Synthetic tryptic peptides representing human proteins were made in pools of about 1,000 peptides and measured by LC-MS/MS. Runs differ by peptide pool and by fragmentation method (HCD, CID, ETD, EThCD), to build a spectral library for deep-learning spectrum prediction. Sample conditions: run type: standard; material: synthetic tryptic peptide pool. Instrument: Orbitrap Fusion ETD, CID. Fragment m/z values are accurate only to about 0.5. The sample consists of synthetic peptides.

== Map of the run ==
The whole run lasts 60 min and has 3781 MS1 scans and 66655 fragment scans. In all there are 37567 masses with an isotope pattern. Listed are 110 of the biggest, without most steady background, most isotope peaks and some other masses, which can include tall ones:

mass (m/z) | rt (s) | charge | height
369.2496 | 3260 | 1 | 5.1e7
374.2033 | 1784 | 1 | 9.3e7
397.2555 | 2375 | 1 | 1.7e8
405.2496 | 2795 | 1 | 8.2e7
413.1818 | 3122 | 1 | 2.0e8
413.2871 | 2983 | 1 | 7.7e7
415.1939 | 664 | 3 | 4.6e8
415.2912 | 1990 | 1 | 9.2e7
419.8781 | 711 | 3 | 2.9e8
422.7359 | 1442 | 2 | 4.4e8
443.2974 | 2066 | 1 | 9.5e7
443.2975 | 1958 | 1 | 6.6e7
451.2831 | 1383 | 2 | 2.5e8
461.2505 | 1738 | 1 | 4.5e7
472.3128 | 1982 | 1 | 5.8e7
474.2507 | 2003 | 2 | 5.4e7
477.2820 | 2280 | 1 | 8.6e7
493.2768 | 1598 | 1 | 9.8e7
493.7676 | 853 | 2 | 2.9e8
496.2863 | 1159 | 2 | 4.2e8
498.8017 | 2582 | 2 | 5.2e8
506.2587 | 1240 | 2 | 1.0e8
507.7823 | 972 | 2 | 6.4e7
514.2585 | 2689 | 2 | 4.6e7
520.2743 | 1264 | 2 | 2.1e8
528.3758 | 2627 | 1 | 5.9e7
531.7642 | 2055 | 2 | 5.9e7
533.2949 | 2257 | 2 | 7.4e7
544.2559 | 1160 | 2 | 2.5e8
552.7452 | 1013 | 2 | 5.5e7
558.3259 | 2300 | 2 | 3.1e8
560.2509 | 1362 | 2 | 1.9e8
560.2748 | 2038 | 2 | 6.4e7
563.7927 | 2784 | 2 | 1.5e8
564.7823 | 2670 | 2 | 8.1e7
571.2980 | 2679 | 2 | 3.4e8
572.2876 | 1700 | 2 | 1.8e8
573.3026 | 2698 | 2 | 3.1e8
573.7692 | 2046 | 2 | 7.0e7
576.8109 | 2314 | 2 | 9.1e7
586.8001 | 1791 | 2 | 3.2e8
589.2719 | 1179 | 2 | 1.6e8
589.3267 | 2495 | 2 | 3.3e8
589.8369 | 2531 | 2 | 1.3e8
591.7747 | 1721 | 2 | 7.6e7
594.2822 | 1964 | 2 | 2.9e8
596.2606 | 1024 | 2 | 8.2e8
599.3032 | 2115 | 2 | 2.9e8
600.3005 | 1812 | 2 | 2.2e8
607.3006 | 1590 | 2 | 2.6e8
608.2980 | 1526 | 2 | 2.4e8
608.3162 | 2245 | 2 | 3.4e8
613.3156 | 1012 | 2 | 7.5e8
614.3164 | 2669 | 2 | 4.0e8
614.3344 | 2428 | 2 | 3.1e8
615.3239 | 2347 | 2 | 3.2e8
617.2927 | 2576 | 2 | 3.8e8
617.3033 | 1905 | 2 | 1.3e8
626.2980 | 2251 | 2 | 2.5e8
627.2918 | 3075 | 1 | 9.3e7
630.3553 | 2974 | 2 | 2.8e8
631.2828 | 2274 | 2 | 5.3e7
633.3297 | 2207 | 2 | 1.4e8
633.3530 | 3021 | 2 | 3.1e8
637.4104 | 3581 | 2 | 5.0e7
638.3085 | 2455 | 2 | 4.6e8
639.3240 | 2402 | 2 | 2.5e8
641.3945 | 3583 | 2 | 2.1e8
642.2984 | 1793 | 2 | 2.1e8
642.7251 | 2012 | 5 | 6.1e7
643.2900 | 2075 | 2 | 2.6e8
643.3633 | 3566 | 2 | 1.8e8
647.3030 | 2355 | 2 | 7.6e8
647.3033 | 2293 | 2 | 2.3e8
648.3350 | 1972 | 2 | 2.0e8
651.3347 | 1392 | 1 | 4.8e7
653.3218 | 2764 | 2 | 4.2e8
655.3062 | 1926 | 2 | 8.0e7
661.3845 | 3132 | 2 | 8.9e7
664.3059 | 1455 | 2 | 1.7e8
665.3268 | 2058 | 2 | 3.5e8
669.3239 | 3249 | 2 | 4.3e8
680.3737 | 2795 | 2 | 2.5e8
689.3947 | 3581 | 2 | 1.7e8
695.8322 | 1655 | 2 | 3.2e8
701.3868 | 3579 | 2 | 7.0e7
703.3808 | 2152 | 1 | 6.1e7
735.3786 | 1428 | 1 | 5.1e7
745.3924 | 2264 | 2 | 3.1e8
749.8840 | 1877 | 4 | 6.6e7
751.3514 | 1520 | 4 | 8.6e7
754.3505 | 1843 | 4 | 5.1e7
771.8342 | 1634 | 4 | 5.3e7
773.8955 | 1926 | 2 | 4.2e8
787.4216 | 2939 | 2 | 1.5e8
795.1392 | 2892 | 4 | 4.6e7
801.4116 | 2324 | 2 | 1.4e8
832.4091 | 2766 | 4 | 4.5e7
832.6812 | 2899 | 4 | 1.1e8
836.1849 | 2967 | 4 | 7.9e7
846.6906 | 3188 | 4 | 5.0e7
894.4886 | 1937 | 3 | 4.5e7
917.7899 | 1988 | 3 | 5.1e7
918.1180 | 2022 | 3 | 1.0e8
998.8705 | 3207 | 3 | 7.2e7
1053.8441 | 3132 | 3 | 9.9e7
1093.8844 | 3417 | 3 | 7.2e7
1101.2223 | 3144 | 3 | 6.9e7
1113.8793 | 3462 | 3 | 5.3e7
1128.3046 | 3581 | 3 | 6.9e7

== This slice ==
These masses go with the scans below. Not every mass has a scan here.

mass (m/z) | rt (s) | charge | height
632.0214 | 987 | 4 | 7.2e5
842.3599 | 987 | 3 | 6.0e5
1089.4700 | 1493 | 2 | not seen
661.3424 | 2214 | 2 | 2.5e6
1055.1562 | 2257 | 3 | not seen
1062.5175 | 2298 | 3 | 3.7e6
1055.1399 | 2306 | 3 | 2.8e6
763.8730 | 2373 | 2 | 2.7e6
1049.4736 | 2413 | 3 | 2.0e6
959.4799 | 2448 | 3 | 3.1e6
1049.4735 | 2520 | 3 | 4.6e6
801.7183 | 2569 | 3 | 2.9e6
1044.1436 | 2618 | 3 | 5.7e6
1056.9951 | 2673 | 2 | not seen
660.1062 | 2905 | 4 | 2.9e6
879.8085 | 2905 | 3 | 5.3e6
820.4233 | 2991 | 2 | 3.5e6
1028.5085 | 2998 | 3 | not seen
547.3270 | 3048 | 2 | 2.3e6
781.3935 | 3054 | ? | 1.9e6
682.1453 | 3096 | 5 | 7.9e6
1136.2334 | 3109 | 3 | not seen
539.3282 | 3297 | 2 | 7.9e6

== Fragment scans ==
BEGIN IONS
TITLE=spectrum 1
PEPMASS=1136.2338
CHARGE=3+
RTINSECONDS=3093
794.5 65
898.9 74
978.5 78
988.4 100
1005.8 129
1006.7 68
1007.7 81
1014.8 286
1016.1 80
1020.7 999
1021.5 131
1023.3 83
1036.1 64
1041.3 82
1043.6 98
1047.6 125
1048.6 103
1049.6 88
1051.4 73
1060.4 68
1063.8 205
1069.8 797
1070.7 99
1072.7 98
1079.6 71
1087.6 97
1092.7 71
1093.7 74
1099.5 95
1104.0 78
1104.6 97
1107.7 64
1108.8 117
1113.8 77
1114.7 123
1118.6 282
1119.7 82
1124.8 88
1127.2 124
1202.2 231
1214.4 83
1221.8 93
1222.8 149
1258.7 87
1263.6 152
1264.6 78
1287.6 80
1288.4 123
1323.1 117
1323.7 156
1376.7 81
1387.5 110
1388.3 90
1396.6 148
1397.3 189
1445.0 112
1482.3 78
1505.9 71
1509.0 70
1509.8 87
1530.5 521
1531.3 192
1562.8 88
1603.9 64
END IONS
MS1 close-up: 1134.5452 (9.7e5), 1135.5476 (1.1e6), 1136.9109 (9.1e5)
Fragment ions: y26+++ = 1020.7, y18++ or y27+++ = 1069.8, y26++ = 1530.5, y20++ = 1202.2, y11+ = 1263.6, y23++ = 1396.6, y9+ = 1047.6, y22++ = 1323.1, y9+ isotope = 1048.6, y25+++ = 988.4, b18++ = 1072.7, y13+ = 1562.8, y21++ = 1258.7, y17++ = 1041.3, y12+ = 1376.7, b17++ = 1016.1, y11+ isotope = 1264.6, b26++ = 1505.9, b14++ = 794.5, y27++ = 1603.9
Peptide matches:
#1 SIFPGLFEIHQGNFQEWITDTQNVAHLHK, almost certain, 99%

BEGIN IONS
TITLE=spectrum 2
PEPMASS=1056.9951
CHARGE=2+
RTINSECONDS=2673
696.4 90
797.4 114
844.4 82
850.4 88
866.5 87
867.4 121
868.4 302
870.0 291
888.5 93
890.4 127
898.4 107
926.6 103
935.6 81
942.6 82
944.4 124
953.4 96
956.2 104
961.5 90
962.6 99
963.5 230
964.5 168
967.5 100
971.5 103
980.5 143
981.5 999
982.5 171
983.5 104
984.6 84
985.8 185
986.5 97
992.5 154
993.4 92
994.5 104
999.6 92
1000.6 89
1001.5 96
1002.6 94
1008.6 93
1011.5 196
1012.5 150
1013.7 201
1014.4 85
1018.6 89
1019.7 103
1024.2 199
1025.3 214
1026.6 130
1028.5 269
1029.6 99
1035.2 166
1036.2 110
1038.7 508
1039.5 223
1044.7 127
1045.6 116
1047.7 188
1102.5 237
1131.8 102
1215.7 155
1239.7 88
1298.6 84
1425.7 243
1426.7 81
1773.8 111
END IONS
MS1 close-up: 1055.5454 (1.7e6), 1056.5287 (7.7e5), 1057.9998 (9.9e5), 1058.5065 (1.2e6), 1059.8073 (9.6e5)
Fragment ions: y17++ = 870.0, y14+ = 1425.7, y11+ = 1102.5, b10+ = 1011.5, y12+ = 1215.7, b10+ isotope = 1012.5, y9+ = 944.4, y8+ = 797.4, b18+ = 1773.8, b9+ = 898.4, y20++ = 999.6, y7+ = 696.4, b13-H2O+ = 1298.6, y14+ isotope = 1426.7
Peptide matches:
#1 DGDSPESPILGTFTGAEVPSH, highly likely, 90%

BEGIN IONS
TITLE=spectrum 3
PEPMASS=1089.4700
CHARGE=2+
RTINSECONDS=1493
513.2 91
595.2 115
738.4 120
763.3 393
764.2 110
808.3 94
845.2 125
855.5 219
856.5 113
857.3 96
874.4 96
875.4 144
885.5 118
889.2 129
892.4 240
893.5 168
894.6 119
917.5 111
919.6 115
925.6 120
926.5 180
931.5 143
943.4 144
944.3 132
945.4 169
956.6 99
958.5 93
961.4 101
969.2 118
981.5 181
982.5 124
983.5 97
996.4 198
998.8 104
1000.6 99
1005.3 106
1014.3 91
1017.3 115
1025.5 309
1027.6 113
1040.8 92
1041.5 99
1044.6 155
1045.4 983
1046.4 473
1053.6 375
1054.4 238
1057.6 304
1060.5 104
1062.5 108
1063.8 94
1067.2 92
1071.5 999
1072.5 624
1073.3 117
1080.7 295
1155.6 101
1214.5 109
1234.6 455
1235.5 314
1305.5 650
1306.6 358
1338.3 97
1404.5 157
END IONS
Fragment ions: y13+ = 1305.5, y12+ = 1234.6, y7+ = 763.3, y13+ isotope = 1306.6, y12+ isotope = 1235.5, p-H2O++ = 1080.7, y8+ = 892.4, b8-H2O+ = 855.5, y19++ = 981.5, b9-H2O+ = 926.5, y8+ isotope = 893.5, y14+ = 1404.5, b8-H2O+ isotope = 856.5, y7+ isotope = 764.2, y9+ = 1005.3, b11-NH3+ = 1041.5, b5-H2O+ = 513.2
Peptide matches:
#1 ESVNTENVAGGDIEGENC[+57.0215]GAR, highly likely, 90%

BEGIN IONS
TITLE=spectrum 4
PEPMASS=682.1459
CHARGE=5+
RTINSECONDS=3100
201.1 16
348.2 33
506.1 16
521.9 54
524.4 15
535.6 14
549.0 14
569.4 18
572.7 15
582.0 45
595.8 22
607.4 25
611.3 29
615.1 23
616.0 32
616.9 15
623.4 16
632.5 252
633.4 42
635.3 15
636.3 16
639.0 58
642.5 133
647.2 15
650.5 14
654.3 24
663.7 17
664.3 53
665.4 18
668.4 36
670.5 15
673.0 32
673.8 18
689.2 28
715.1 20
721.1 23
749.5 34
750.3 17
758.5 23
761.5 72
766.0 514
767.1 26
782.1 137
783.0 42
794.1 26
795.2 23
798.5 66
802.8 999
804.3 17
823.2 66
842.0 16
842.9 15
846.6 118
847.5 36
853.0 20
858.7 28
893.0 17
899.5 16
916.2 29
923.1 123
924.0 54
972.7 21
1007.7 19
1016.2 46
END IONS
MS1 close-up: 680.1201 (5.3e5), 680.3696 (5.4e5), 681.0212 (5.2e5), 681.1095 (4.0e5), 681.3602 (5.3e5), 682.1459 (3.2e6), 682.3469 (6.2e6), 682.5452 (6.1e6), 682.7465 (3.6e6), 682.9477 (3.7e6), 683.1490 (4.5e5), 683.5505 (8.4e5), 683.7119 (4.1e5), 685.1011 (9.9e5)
Fragment ions: y11++ = 632.5, y13++ = 782.1, b16++ = 923.1, y14++ = 846.6, b17++ = 1016.2, b3+ = 348.2, b15++ = 858.7
Peptide matches:
#1 SIFPGLFEIHQGNFQEWITDTQNVAHLHK, highly likely, 90%

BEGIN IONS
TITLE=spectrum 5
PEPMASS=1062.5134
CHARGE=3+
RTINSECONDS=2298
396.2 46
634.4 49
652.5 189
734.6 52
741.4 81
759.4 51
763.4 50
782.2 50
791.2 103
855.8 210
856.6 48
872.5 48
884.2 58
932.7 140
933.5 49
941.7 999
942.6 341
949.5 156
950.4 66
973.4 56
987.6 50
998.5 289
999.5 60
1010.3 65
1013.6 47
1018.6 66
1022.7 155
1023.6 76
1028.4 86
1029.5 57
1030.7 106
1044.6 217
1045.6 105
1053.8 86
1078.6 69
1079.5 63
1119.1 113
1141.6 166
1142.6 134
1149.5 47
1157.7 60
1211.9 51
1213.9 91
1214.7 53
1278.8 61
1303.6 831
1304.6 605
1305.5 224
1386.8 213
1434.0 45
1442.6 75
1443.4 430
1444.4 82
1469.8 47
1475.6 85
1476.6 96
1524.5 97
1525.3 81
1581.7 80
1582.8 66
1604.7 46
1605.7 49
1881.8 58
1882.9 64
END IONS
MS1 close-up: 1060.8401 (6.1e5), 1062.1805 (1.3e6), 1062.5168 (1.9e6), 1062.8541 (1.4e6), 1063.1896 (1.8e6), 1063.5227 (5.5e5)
Fragment ions: y24++ = 1443.4, y13++ = 855.8, y12++ = 791.2, b21++ = 1213.9, y6-H2O+ = 741.4, y12+ = 1581.7, y17++ = 1078.6, y12+ isotope = 1582.8, y6+ = 759.4, b4-H2O+ = 396.2
Peptide matches:
#1 ALNDSLQSISLM[+15.9949]NAEVYYMHEDILQN[+0.9840]R via the M+1 peak, less likely, 30%
#2 ALNDSLQSISLM[+15.9949]NAEVYYMHEDILQNR via the M+2 peak, less likely, 30%
#3 ALNDSLQSISLM[+15.9949]N[+0.9840]AEVYYMHEDILQNR via the M+1 peak, less likely, 10%
#4 ALNDSLQSISLM[+15.9949]NAEVYYMHEDILQ[+0.9840]NR via the M+1 peak, less likely, 10%
A deamidated peptide is hard to tell from a heavier isotope of the unmodified one.

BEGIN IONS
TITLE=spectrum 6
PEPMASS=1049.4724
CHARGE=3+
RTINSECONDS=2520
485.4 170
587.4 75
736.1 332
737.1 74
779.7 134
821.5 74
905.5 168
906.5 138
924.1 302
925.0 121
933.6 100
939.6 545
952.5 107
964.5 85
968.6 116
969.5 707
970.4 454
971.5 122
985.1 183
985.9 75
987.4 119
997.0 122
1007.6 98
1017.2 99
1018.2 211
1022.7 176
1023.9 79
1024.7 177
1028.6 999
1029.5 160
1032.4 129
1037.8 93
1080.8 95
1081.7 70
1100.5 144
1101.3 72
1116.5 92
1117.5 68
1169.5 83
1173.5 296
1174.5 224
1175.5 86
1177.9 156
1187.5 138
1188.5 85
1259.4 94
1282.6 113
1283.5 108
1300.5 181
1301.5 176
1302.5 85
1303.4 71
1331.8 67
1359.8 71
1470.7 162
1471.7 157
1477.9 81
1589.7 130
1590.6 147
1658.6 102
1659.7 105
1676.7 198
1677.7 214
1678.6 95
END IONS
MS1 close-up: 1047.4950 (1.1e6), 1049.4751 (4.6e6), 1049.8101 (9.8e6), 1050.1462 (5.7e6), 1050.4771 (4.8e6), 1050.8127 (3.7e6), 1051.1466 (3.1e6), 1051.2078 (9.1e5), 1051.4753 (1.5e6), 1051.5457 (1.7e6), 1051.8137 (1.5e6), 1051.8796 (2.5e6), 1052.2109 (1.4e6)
Fragment ions: y8+ = 969.5, y27+++ = 939.6, y8+ isotope = 970.4, y13++ = 736.1, y17++ = 924.1, y10+ = 1173.5, y10+ isotope = 1174.5, b17+ isotope = 1677.7, b17+ = 1676.7, b13+ = 1300.5, b13+ isotope = 1301.5, y8++ or b10-H2O++ = 485.4, y13+ = 1470.7, y13+ isotope = 1471.7, y22++ = 1177.9, b16+ isotope = 1590.6, b11+ = 1100.5, b12+ = 1187.5, b16+ = 1589.7, b10+ or b20++ = 987.4, b13-H2O+ = 1282.6, b13-H2O+ isotope = 1283.5, b17-H2O+ isotope = 1659.7, b17-H2O+ = 1658.6, y20++ or b22-H2O++ = 1080.8, y23++ = 1259.4, y9+ = 1116.5, b12+ isotope = 1188.5, b12-H2O+ = 1169.5, y10++ = 587.4, b11+ isotope = 1101.3, y26++ = 1359.8, y9+ isotope = 1117.5
Peptide matches:
#1 C[+39.9949]TSPGGSYGHLSIGTMSPSLGFPAQM[+15.9949]NHQK, less likely, 30%

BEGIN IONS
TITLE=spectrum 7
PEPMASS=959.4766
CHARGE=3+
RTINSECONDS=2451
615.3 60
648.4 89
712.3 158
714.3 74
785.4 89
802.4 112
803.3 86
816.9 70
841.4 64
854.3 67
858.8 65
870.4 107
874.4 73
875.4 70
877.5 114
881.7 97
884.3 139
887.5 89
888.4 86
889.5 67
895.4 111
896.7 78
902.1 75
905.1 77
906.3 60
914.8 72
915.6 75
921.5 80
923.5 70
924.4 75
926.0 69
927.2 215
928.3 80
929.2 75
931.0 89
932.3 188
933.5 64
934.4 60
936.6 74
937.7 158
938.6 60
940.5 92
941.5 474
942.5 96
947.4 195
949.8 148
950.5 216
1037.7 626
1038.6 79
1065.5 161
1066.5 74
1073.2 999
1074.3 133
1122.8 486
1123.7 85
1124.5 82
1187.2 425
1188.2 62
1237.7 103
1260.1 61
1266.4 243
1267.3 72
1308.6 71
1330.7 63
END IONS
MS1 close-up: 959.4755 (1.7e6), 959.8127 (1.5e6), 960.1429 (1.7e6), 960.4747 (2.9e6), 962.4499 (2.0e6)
Fragment ions: y19++ = 1073.2, y18++ or y9+ = 1037.7, y20++ = 1122.8, y21++ = 1187.2, y23++ = 1266.4, b9+ = 950.5, y14++ = 802.4, y22++ = 1237.7, y24+++ = 887.5, y16++ = 915.6, b7-H2O+ = 714.3, y24++ = 1330.7
Peptide matches:
#1 TDEGTEVAFPLLVSHRSQPQQPSQPQ, almost certain, 98%

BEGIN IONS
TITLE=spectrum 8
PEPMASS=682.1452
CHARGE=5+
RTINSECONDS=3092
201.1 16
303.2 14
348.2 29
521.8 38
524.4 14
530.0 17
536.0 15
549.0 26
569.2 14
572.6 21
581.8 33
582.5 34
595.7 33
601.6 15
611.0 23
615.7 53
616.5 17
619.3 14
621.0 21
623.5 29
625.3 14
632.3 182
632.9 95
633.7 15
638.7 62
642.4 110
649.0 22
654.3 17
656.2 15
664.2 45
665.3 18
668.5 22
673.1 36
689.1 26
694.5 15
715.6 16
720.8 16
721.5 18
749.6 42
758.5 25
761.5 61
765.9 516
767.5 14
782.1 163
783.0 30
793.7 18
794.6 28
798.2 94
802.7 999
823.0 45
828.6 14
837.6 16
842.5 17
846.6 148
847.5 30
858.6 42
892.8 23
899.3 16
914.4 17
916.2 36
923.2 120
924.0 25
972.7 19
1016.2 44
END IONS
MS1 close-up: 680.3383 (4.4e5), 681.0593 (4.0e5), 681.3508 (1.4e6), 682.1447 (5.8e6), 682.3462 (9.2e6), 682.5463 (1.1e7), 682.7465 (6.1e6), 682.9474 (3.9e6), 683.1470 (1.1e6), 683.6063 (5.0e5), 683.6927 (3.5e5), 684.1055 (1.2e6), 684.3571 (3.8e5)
Same precursor as scan 4 and at about the same time. Shared peaks include that scan's b3+, b15++, b16++, b17++, y11++, y13++ and y14++.
Fragment ions: y11++ = 632.3, y13++ = 782.1, y14++ = 846.6, b16++ = 923.2, b17++ = 1016.2, b15++ = 858.6, y10++ = 581.8, b3+ = 348.2, b14++ = 794.6
Peptide matches:
#1 SIFPGLFEIHQGNFQEWITDTQNVAHLHK, highly likely, 90%

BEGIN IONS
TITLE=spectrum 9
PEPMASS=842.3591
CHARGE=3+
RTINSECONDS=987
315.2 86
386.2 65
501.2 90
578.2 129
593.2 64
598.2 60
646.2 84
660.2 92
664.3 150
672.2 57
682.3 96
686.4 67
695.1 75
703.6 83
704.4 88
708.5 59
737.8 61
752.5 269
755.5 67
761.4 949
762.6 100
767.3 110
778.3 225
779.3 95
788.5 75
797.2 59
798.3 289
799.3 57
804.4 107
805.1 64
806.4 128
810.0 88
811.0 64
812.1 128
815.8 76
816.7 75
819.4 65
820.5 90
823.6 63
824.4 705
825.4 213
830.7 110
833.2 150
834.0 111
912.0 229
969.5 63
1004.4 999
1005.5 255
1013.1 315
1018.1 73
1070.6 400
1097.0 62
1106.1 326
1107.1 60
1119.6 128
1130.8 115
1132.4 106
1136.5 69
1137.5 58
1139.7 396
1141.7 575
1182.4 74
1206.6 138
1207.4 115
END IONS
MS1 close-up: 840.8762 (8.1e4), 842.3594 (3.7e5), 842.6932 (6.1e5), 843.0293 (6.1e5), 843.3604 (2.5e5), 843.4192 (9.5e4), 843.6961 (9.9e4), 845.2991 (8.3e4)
Fragment ions: y10+ = 1004.4, b15++ = 761.4, y23++ = 1141.7, y21++ = 1070.6, b23++ = 1139.7, y22++ = 1106.1, y20++ = 1013.1, y10+ isotope = 1005.5, y18++ = 912.0, y8+ = 778.3, y12+ = 1206.6, y6+ = 578.2, y11+ = 1119.6, y12+ isotope = 1207.4, y23-H2O++ = 1132.4, y8+ isotope = 779.3, b13++ = 660.2, b5+ or y15+++ = 501.2, b16++ = 810.0, b3+ = 315.2, b14++ = 703.6, b12+ = 1182.4, b4+ = 386.2, y19++ = 969.5, y22-H2O++ = 1097.0, y13++ = 672.2
Peptide matches:
#1 DQAADSDHPSSAHSDPESLGGTDTK, almost certain, 99%

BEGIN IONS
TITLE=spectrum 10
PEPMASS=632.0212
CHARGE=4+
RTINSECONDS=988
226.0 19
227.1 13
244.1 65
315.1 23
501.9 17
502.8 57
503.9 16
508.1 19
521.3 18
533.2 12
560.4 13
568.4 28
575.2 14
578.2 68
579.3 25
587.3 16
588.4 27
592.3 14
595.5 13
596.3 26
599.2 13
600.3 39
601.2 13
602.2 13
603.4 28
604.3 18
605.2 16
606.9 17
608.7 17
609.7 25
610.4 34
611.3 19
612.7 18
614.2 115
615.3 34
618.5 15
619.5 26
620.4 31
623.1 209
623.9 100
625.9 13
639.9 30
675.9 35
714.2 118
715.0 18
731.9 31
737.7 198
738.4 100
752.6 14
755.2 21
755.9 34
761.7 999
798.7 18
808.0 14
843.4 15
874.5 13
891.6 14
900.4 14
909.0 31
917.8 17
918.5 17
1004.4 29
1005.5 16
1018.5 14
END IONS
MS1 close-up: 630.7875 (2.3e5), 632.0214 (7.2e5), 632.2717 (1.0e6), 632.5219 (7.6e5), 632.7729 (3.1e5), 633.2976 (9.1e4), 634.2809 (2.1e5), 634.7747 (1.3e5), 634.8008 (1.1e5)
The same neutral mass as scan 9, in a different charge state and at about the same time. Recurring here: that scan's b3+, y6+ and y10+.
Fragment ions: b15++ or y23+++ = 761.7, y22+++ = 737.7, y21+++ = 714.2, y6+ = 578.2, b2+ = 244.1, y10++ = 502.8, b18-H2O++ = 909.0, y10+ = 1004.4, b6+ = 588.4, y6+ isotope = 579.3, b3+ = 315.1, y10+ isotope = 1005.5
Peptide matches:
#1 DQAADSDHPSSAHSDPESLGGTDTK, almost certain, 99%

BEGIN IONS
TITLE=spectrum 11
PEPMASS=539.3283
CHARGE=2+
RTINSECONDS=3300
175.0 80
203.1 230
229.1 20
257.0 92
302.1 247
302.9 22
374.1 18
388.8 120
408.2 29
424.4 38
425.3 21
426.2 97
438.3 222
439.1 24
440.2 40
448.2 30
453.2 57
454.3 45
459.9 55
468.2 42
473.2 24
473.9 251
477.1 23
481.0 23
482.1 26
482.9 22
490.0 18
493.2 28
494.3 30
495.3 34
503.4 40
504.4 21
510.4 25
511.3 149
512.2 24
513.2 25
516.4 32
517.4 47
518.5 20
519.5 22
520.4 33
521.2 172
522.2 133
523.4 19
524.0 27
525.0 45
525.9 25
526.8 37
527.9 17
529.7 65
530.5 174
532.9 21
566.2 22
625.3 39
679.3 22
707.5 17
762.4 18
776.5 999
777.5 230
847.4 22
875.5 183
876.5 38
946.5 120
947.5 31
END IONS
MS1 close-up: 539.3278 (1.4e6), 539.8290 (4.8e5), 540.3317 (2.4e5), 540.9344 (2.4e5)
Fragment ions: y7+ = 776.5, b9++ = 473.9, b3+ = 302.1, y7+ isotope = 777.5, b2+ or y2+ = 203.1, y8++ or b8++ = 438.3, y8+ = 875.5, p-H2O++ = 530.5, b9+ = 946.5, y7++ = 388.8, a2+ = 175.0, y4+ = 453.2, b6+ = 625.3, y8+ isotope = 876.5, b9+ isotope = 947.5, b5-H2O+ = 494.3, b5+ = 512.2, y5+ = 566.2, b7+ = 762.4
Peptide matches:
#1 AMVPLLHIAL, almost certain, 99%

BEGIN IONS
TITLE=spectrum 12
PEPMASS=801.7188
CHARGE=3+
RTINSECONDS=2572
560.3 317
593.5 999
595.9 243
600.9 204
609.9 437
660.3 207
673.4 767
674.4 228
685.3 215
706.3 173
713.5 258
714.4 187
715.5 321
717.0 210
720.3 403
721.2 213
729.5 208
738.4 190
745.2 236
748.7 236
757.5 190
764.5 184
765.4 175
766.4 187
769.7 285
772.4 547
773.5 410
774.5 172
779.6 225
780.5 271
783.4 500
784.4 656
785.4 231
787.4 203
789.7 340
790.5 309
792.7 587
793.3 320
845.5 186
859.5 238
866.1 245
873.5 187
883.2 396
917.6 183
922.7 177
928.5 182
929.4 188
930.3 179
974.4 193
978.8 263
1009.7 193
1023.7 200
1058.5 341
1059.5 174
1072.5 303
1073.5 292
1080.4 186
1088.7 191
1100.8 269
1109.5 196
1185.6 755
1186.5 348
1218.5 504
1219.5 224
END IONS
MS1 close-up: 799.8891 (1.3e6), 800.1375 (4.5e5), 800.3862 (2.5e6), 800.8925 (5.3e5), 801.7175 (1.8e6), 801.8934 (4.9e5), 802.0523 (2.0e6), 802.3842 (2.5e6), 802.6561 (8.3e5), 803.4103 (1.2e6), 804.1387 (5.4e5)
Fragment ions: y10++ = 593.5, y6+ = 673.4, y10+ = 1185.6, b11+ = 1218.5, b11++ = 609.9, y10+ isotope = 1186.5, b10+ = 1058.5, b13++ = 715.5, y5+ = 560.3, b15++ = 866.1, y7+ = 859.5, y6+ isotope = 674.4, b11+ isotope = 1219.5, b11-H2O++ = 600.9, y19++ = 1109.5, y8+ = 974.4, b16++ = 922.7, b10+ isotope = 1059.5, b13-H2O++ = 706.3
Peptide matches:
#1 VSSLSGHNYLC[+57.0215]PNDWLLNEGK, almost certain, 99%

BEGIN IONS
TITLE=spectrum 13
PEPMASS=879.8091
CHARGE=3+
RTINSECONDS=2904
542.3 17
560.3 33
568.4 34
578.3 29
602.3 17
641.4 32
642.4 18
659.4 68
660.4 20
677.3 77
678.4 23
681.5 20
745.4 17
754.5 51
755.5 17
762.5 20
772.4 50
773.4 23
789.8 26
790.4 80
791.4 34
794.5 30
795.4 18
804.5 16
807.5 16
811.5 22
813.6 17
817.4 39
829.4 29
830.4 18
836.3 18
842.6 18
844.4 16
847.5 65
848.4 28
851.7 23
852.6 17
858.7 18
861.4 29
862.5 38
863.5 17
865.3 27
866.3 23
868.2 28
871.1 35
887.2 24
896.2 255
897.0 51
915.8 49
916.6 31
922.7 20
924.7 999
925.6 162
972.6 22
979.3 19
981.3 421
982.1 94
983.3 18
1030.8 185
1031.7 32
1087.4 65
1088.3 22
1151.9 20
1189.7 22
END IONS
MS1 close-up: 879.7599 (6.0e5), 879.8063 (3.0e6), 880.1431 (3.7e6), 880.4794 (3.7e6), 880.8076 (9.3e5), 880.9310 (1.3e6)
Fragment ions: y17++ = 924.7, y18++ = 981.3, y16++ = 896.2, y19++ = 1030.8, b7+ = 790.4, b6+ = 677.3, b6-H2O+ = 659.4, b7-H2O+ = 772.4, b7+ isotope = 791.4, y5+ = 568.4, b5-H2O+ = 560.3, y7+ = 794.5, b5+ = 578.3, b8-H2O+ = 829.4, b7-H2O+ isotope = 773.4, b6+ isotope = 678.4, b22++ = 1189.7, b17++ = 922.7, b6-H2O+ isotope = 660.4, y7+ isotope = 795.4, b8-H2O+ isotope = 830.4
Peptide matches:
#1 STFELVLGPDQHAYTLALLGNHLK, almost certain, 99%

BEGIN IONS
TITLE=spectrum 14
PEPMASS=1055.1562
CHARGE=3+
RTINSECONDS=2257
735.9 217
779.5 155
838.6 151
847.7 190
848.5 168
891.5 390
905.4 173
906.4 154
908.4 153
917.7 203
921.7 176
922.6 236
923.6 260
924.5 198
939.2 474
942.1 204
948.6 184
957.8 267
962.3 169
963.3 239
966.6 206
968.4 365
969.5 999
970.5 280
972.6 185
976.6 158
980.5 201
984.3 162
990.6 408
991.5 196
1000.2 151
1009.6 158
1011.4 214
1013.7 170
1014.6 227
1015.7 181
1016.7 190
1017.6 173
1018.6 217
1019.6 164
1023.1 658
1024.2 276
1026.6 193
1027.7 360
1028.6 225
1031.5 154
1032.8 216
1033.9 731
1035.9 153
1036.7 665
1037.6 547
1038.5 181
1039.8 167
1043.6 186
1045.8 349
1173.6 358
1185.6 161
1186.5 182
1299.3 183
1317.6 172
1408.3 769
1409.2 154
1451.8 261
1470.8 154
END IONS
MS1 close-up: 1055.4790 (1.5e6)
Fragment ions: y8+ = 969.5, y27++ = 1408.3, y27+++ or b19++ = 939.2, y28+++ = 968.4, y10+ = 1173.6, y8+ isotope = 970.5, y28++ = 1451.8, y18++ = 980.5, b17++ = 847.7, b12-H2O+ = 1186.5, b13+ = 1317.6, y13+ = 1470.8
Peptide matches:
#1 C[+57.0215]TSPGGSYGHLSIGTMSPSLGFPAQM[+15.9949]NHQK, highly likely, 90%

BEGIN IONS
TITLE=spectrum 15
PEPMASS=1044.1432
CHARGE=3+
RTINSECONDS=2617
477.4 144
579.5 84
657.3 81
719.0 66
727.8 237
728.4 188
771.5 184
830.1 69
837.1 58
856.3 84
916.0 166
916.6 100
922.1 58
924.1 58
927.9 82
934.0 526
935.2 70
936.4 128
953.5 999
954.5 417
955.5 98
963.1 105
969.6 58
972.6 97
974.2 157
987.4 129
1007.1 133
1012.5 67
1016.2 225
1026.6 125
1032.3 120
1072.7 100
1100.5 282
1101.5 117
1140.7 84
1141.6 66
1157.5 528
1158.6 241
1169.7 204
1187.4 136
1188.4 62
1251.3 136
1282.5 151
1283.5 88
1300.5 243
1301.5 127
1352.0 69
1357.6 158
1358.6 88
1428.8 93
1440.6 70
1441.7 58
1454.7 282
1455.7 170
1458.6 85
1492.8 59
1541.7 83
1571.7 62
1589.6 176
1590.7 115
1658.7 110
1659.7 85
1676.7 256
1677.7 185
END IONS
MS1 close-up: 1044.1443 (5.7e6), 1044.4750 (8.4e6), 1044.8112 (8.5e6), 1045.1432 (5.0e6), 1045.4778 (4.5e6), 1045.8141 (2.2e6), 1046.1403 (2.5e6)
Fragment ions: y8+ = 953.5, y10+ = 1157.5, y27+++ = 934.0, y8+ isotope = 954.5, y9+ = 1100.5, y13+ = 1454.7, b17+ = 1676.7, b13+ = 1300.5, y10+ isotope = 1158.6, y13++ = 727.8, y19++ or b21++ = 1016.2, y22++ = 1169.7, b17+ isotope = 1677.7, y14++ = 771.5, b16+ = 1589.6, y13+ isotope = 1455.7, y17++ = 916.0, y12+ = 1357.6, b13-H2O+ = 1282.5, y8++ = 477.4, b12+ = 1187.4, y23++ = 1251.3, b21-H2O++ or y19-H2O++ = 1007.1, b10+ or b20++ = 987.4, y8-NH3+ = 936.4, b13+ isotope = 1301.5, y9+ isotope = 1101.5, b16+ isotope = 1590.7, b17-H2O+ = 1658.7, y20++ = 1072.7, y18++ = 972.6, b28++ = 1428.8, y12+ isotope = 1358.6, b13-H2O+ isotope = 1283.5, b17-H2O+ isotope = 1659.7, b15+ = 1458.6, y10++ = 579.5, y7+ = 856.3, y14+ = 1541.7, y5+ = 657.3, b15-H2O+ = 1440.6, b16-H2O+ = 1571.7, b12+ isotope = 1188.4, b29++ = 1492.8, b15-H2O+ isotope = 1441.7, y15++ = 837.1
Peptide matches:
#1 C[+39.9949]TSPGGSYGHLSIGTMSPSLGFPAQMNHQK, more likely than not, 70%

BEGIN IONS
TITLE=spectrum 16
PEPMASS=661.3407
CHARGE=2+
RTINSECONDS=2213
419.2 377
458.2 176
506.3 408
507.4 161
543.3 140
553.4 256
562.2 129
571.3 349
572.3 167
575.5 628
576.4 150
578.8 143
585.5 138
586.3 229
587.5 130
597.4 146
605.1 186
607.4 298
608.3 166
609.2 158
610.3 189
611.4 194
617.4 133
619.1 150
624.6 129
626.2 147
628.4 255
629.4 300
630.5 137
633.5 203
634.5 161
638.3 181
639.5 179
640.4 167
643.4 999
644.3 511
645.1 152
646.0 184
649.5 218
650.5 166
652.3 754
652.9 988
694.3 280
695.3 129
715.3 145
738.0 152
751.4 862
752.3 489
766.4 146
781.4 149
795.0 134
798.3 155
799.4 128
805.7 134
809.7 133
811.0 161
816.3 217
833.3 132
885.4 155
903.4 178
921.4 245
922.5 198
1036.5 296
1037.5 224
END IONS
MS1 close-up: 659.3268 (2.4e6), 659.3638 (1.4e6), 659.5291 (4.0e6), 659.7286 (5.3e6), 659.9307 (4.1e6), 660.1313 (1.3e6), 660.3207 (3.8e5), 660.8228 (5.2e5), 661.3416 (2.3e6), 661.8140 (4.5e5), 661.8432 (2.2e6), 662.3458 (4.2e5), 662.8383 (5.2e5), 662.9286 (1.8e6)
Fragment ions: y7+ = 751.4, p-H2O++ = 652.3, y11++ = 575.5, y7+ isotope = 752.3, y4+ = 506.3, y3+ = 419.2, b6+ = 571.3, y5+ = 607.4, y10+ = 1036.5, y6+ = 694.3, b7+ = 628.4, y9+ = 921.4, y10+ isotope = 1037.5, b9+ = 816.3, b7-H2O+ = 610.3, b10+ = 903.4, b5+ = 458.2, b6+ isotope = 572.3, y4+ isotope = 507.4, b10-H2O+ = 885.4, b8+ = 715.3, y6+ isotope = 695.3
Peptide matches:
#1 TAIDGLGSTSPFR, almost certain, 99%

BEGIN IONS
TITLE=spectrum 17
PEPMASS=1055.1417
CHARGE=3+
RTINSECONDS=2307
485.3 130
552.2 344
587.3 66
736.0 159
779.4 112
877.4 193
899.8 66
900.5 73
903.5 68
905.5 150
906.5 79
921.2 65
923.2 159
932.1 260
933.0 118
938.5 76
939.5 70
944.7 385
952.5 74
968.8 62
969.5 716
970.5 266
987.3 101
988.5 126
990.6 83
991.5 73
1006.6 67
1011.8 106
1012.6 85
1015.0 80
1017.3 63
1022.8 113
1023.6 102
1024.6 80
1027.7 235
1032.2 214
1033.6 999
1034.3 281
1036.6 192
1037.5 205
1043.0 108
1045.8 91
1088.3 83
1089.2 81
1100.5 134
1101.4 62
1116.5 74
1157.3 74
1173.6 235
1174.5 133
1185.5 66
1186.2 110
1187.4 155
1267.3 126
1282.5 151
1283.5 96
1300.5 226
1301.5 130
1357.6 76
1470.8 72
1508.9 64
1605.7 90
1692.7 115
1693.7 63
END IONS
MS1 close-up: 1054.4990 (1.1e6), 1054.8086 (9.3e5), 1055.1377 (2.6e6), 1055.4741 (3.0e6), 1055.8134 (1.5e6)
Same precursor as scan 14. Shared peaks include scan 14's y8+, y10+ and y13+.
Fragment ions: y8+ = 969.5, y8+ isotope = 970.5, y10+ = 1173.6, y13++ = 736.0, y10+ isotope = 1174.5, y8++ or b5-H2O+ = 485.3, y14++ or y22-H2O+++ = 779.4, y19-H2O++ = 1015.0, y8-NH3+ = 952.5, y9+ = 1116.5, y13+ = 1470.8, b29+++ = 1006.6, y10++ = 587.3
Peptide matches:
#1 C[+57.0215]TSPGGSYGHLSIGTMSPSLGFPAQM[+15.9949]NHQK, highly likely, 90%

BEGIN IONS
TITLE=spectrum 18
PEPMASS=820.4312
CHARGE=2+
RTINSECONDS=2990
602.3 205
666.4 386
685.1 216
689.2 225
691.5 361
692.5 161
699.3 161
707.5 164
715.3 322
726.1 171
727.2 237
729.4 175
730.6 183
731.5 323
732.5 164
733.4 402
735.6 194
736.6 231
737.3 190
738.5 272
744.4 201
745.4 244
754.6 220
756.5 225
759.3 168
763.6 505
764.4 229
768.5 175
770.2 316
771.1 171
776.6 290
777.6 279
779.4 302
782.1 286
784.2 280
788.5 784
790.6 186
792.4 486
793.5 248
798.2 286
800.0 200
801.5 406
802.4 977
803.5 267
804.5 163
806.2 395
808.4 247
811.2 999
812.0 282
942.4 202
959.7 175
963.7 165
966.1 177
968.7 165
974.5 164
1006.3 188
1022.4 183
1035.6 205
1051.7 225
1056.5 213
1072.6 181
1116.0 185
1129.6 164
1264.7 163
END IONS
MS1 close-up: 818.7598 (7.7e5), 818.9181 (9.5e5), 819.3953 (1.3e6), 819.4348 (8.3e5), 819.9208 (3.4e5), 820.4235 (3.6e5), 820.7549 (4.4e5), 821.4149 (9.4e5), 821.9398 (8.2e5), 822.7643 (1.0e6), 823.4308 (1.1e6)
Fragment ions: p-H2O++ = 811.2, y5+ = 666.4, y11++ = 715.3, y6+ = 779.4, y8+ = 1056.5, y7+ = 942.4, b8+ = 974.5
Peptide matches:
#1 IPM[+15.9949]LLNYIPVC[+57.0215]YK, about even, 55%

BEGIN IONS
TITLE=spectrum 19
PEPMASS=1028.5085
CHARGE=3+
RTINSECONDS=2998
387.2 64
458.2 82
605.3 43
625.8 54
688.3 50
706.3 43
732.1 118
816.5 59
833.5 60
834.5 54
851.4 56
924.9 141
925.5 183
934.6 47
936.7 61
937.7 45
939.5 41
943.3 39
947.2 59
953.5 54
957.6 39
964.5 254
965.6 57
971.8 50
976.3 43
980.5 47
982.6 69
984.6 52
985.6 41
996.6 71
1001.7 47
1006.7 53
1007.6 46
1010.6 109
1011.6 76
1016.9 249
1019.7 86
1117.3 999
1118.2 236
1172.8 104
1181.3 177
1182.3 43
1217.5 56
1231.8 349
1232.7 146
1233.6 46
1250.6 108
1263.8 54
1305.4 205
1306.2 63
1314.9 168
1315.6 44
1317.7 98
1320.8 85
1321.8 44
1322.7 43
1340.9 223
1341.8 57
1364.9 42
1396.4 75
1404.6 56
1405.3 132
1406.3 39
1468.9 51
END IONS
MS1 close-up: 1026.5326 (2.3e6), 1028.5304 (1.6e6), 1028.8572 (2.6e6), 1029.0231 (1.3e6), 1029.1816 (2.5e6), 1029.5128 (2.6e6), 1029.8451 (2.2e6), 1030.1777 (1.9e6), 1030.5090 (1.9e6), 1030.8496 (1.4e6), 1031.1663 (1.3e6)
Fragment ions: y21++ = 1117.3, y23++ = 1231.8, y25++ = 1340.9, y24++ = 1305.4, y22++ = 1181.3, y17++ = 924.9, y13++ = 732.1, y11+ = 1250.6, b9+ = 1019.7, b4-NH3+ = 458.2, y18++ = 982.6, b3-NH3+ = 387.2, y26++ = 1404.6, b11-H2O+ = 1217.5, b7+ = 851.4, y11++ = 625.8, b5-NH3+ = 605.3, b6-NH3+ = 706.3
Peptide matches:
#1 QFQAFTQPATDGLSEPDVFAIAPFRSSR, highly likely, 90%

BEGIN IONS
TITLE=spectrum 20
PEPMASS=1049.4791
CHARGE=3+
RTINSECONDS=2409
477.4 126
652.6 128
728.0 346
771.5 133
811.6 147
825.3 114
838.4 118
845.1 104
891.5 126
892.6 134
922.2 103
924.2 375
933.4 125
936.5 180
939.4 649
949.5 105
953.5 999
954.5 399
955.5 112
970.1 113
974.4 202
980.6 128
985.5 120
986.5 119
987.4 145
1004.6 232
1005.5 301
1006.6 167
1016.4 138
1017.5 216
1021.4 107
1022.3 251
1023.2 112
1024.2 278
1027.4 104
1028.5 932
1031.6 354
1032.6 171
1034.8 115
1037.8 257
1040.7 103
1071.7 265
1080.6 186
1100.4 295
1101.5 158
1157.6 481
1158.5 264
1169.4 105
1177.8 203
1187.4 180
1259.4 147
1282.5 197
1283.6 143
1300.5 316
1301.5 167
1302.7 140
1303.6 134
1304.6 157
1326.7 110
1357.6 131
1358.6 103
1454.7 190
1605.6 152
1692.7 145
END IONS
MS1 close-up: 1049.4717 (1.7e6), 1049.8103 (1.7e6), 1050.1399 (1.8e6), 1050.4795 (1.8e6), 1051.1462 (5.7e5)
Fragment ions: y8+ = 953.5, b19++ or y27+++ = 939.4, y10+ = 1157.6, y8+ isotope = 954.5, y17++ = 924.2, y13++ = 728.0, b13+ = 1300.5, b11+ or y9+ = 1100.4, y19++ or b21++ = 1024.2, y20-H2O++ = 1071.7, y10+ isotope = 1158.5, y22++ = 1177.8, b13-H2O+ = 1282.5, y13+ = 1454.7, y20++ = 1080.6, b12+ = 1187.4, b13+ isotope = 1301.5, b16+ = 1605.6, y23++ = 1259.4, b10+ = 987.4, b17+ = 1692.7, b13-H2O+ isotope = 1283.6, y14++ = 771.5, b14+ or y12+ = 1357.6, y18++ = 980.6, y8++ = 477.4, y15++ = 845.1
Peptide matches:
#1 C[+39.9949]TSPGGSYGHLSIGTM[+15.9949]SPSLGFPAQMNHQK, more likely than not, 65%

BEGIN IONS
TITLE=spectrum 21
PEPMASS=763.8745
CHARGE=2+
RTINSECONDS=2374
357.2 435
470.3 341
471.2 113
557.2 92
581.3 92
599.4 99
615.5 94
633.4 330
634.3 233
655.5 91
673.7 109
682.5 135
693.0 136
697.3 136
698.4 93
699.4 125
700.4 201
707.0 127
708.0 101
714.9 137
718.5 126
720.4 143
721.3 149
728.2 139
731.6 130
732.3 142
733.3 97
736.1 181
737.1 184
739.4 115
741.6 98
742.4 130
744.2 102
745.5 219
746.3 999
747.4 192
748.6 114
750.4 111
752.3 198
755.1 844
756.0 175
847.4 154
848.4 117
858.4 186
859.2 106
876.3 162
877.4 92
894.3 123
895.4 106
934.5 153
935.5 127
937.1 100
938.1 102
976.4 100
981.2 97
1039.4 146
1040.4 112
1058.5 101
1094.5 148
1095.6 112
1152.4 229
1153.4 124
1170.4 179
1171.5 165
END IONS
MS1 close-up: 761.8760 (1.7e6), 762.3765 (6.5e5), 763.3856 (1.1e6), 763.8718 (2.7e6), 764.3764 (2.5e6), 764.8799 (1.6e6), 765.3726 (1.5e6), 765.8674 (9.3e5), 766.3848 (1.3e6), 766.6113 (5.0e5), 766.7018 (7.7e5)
Fragment ions: y6+ = 746.3, p-H2O++ = 755.1, y3+ = 357.2, y4+ = 470.3, y5+ = 633.4, b10-H2O+ = 1152.4, y6+ isotope = 747.4, b10+ = 1170.4, b10+ isotope = 1171.5, b8-H2O+ = 876.3, y7+ = 847.4, y8+ = 934.5, y9+ = 1094.5, b9-H2O+ = 1039.4, y12++ = 699.4, b10-H2O+ isotope = 1153.4, b8+ = 894.3, y4+ isotope = 471.2, y9+ isotope = 1095.6, b9-H2O+ isotope = 1040.4, b8-H2O+ isotope = 877.4
Peptide matches:
#1 EDTSC[+57.0215]STIYLPLK, almost certain, 99%

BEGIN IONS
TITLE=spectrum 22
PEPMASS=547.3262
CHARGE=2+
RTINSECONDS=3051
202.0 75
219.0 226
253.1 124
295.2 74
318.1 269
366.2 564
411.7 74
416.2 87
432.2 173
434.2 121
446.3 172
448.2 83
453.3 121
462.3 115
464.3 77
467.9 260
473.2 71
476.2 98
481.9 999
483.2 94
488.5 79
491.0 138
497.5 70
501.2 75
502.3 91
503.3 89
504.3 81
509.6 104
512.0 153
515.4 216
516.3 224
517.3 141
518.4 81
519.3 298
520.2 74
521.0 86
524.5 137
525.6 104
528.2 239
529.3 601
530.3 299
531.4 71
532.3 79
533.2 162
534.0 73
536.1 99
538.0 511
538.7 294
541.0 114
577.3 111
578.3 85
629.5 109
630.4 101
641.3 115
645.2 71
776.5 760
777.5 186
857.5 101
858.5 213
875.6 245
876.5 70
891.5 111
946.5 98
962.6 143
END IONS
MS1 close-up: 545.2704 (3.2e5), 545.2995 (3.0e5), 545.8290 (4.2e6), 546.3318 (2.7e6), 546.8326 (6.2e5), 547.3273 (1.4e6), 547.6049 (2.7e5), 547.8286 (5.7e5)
Against scan 11, the neutral mass is about 16.00 Da heavier. Recurring here: scan 11's y4+, y7+ and y8+. Moved by the same mass, divided by the ion's charge: scan 11's b3+ to 318.1, b5+ to 528.2, b6+ to 641.3, b9+ to 962.6, b9++ to 481.9.
Fragment ions: b9++ = 481.9, y7+ = 776.5, p-H2O++ = 538.0, b3+ = 318.1, y8+ = 875.6, b5+ = 528.2, b2+ = 219.0, y7+ isotope = 777.5, y9++ = 512.0, b9+ = 962.6, y4+ = 453.3, b6+ = 641.3, b8+ = 891.5, b2-NH3+ = 202.0, y8+ isotope = 876.5
Peptide matches:
#1 AM[+15.9949]VPLLHIAL, almost certain, 99%

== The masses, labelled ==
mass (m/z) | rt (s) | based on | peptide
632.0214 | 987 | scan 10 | DQAADSDHPSSAHSDPESLGGTDTK
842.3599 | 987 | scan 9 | DQAADSDHPSSAHSDPESLGGTDTK
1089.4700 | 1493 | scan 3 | ESVNTENVAGGDIEGENC[+57.0215]GAR
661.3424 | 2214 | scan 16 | TAIDGLGSTSPFR
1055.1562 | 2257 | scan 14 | C[+57.0215]TSPGGSYGHLSIGTMSPSLGFPAQM[+15.9949]NHQK
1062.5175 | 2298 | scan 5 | ALNDSLQSISLM[+15.9949]NAEVYYMHEDILQN[+0.9840]R via the M+1 peak (uncertain)
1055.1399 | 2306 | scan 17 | C[+57.0215]TSPGGSYGHLSIGTMSPSLGFPAQM[+15.9949]NHQK
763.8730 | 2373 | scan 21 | EDTSC[+57.0215]STIYLPLK
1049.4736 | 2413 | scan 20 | C[+39.9949]TSPGGSYGHLSIGTM[+15.9949]SPSLGFPAQMNHQK (uncertain)
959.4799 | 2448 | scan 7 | TDEGTEVAFPLLVSHRSQPQQPSQPQ
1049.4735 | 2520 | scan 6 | C[+39.9949]TSPGGSYGHLSIGTMSPSLGFPAQM[+15.9949]NHQK (only a guess)
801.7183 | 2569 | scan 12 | VSSLSGHNYLC[+57.0215]PNDWLLNEGK
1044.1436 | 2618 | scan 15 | C[+39.9949]TSPGGSYGHLSIGTMSPSLGFPAQMNHQK (uncertain)
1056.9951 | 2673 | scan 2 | DGDSPESPILGTFTGAEVPSH
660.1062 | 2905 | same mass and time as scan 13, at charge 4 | STFELVLGPDQHAYTLALLGNHLK
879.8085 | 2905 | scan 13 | STFELVLGPDQHAYTLALLGNHLK
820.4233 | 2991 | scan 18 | IPM[+15.9949]LLNYIPVC[+57.0215]YK (uncertain)
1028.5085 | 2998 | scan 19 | QFQAFTQPATDGLSEPDVFAIAPFRSSR
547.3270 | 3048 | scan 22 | AM[+15.9949]VPLLHIAL
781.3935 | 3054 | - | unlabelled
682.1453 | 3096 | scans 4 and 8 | SIFPGLFEIHQGNFQEWITDTQNVAHLHK
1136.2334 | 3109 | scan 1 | SIFPGLFEIHQGNFQEWITDTQNVAHLHK
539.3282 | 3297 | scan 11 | AMVPLLHIAL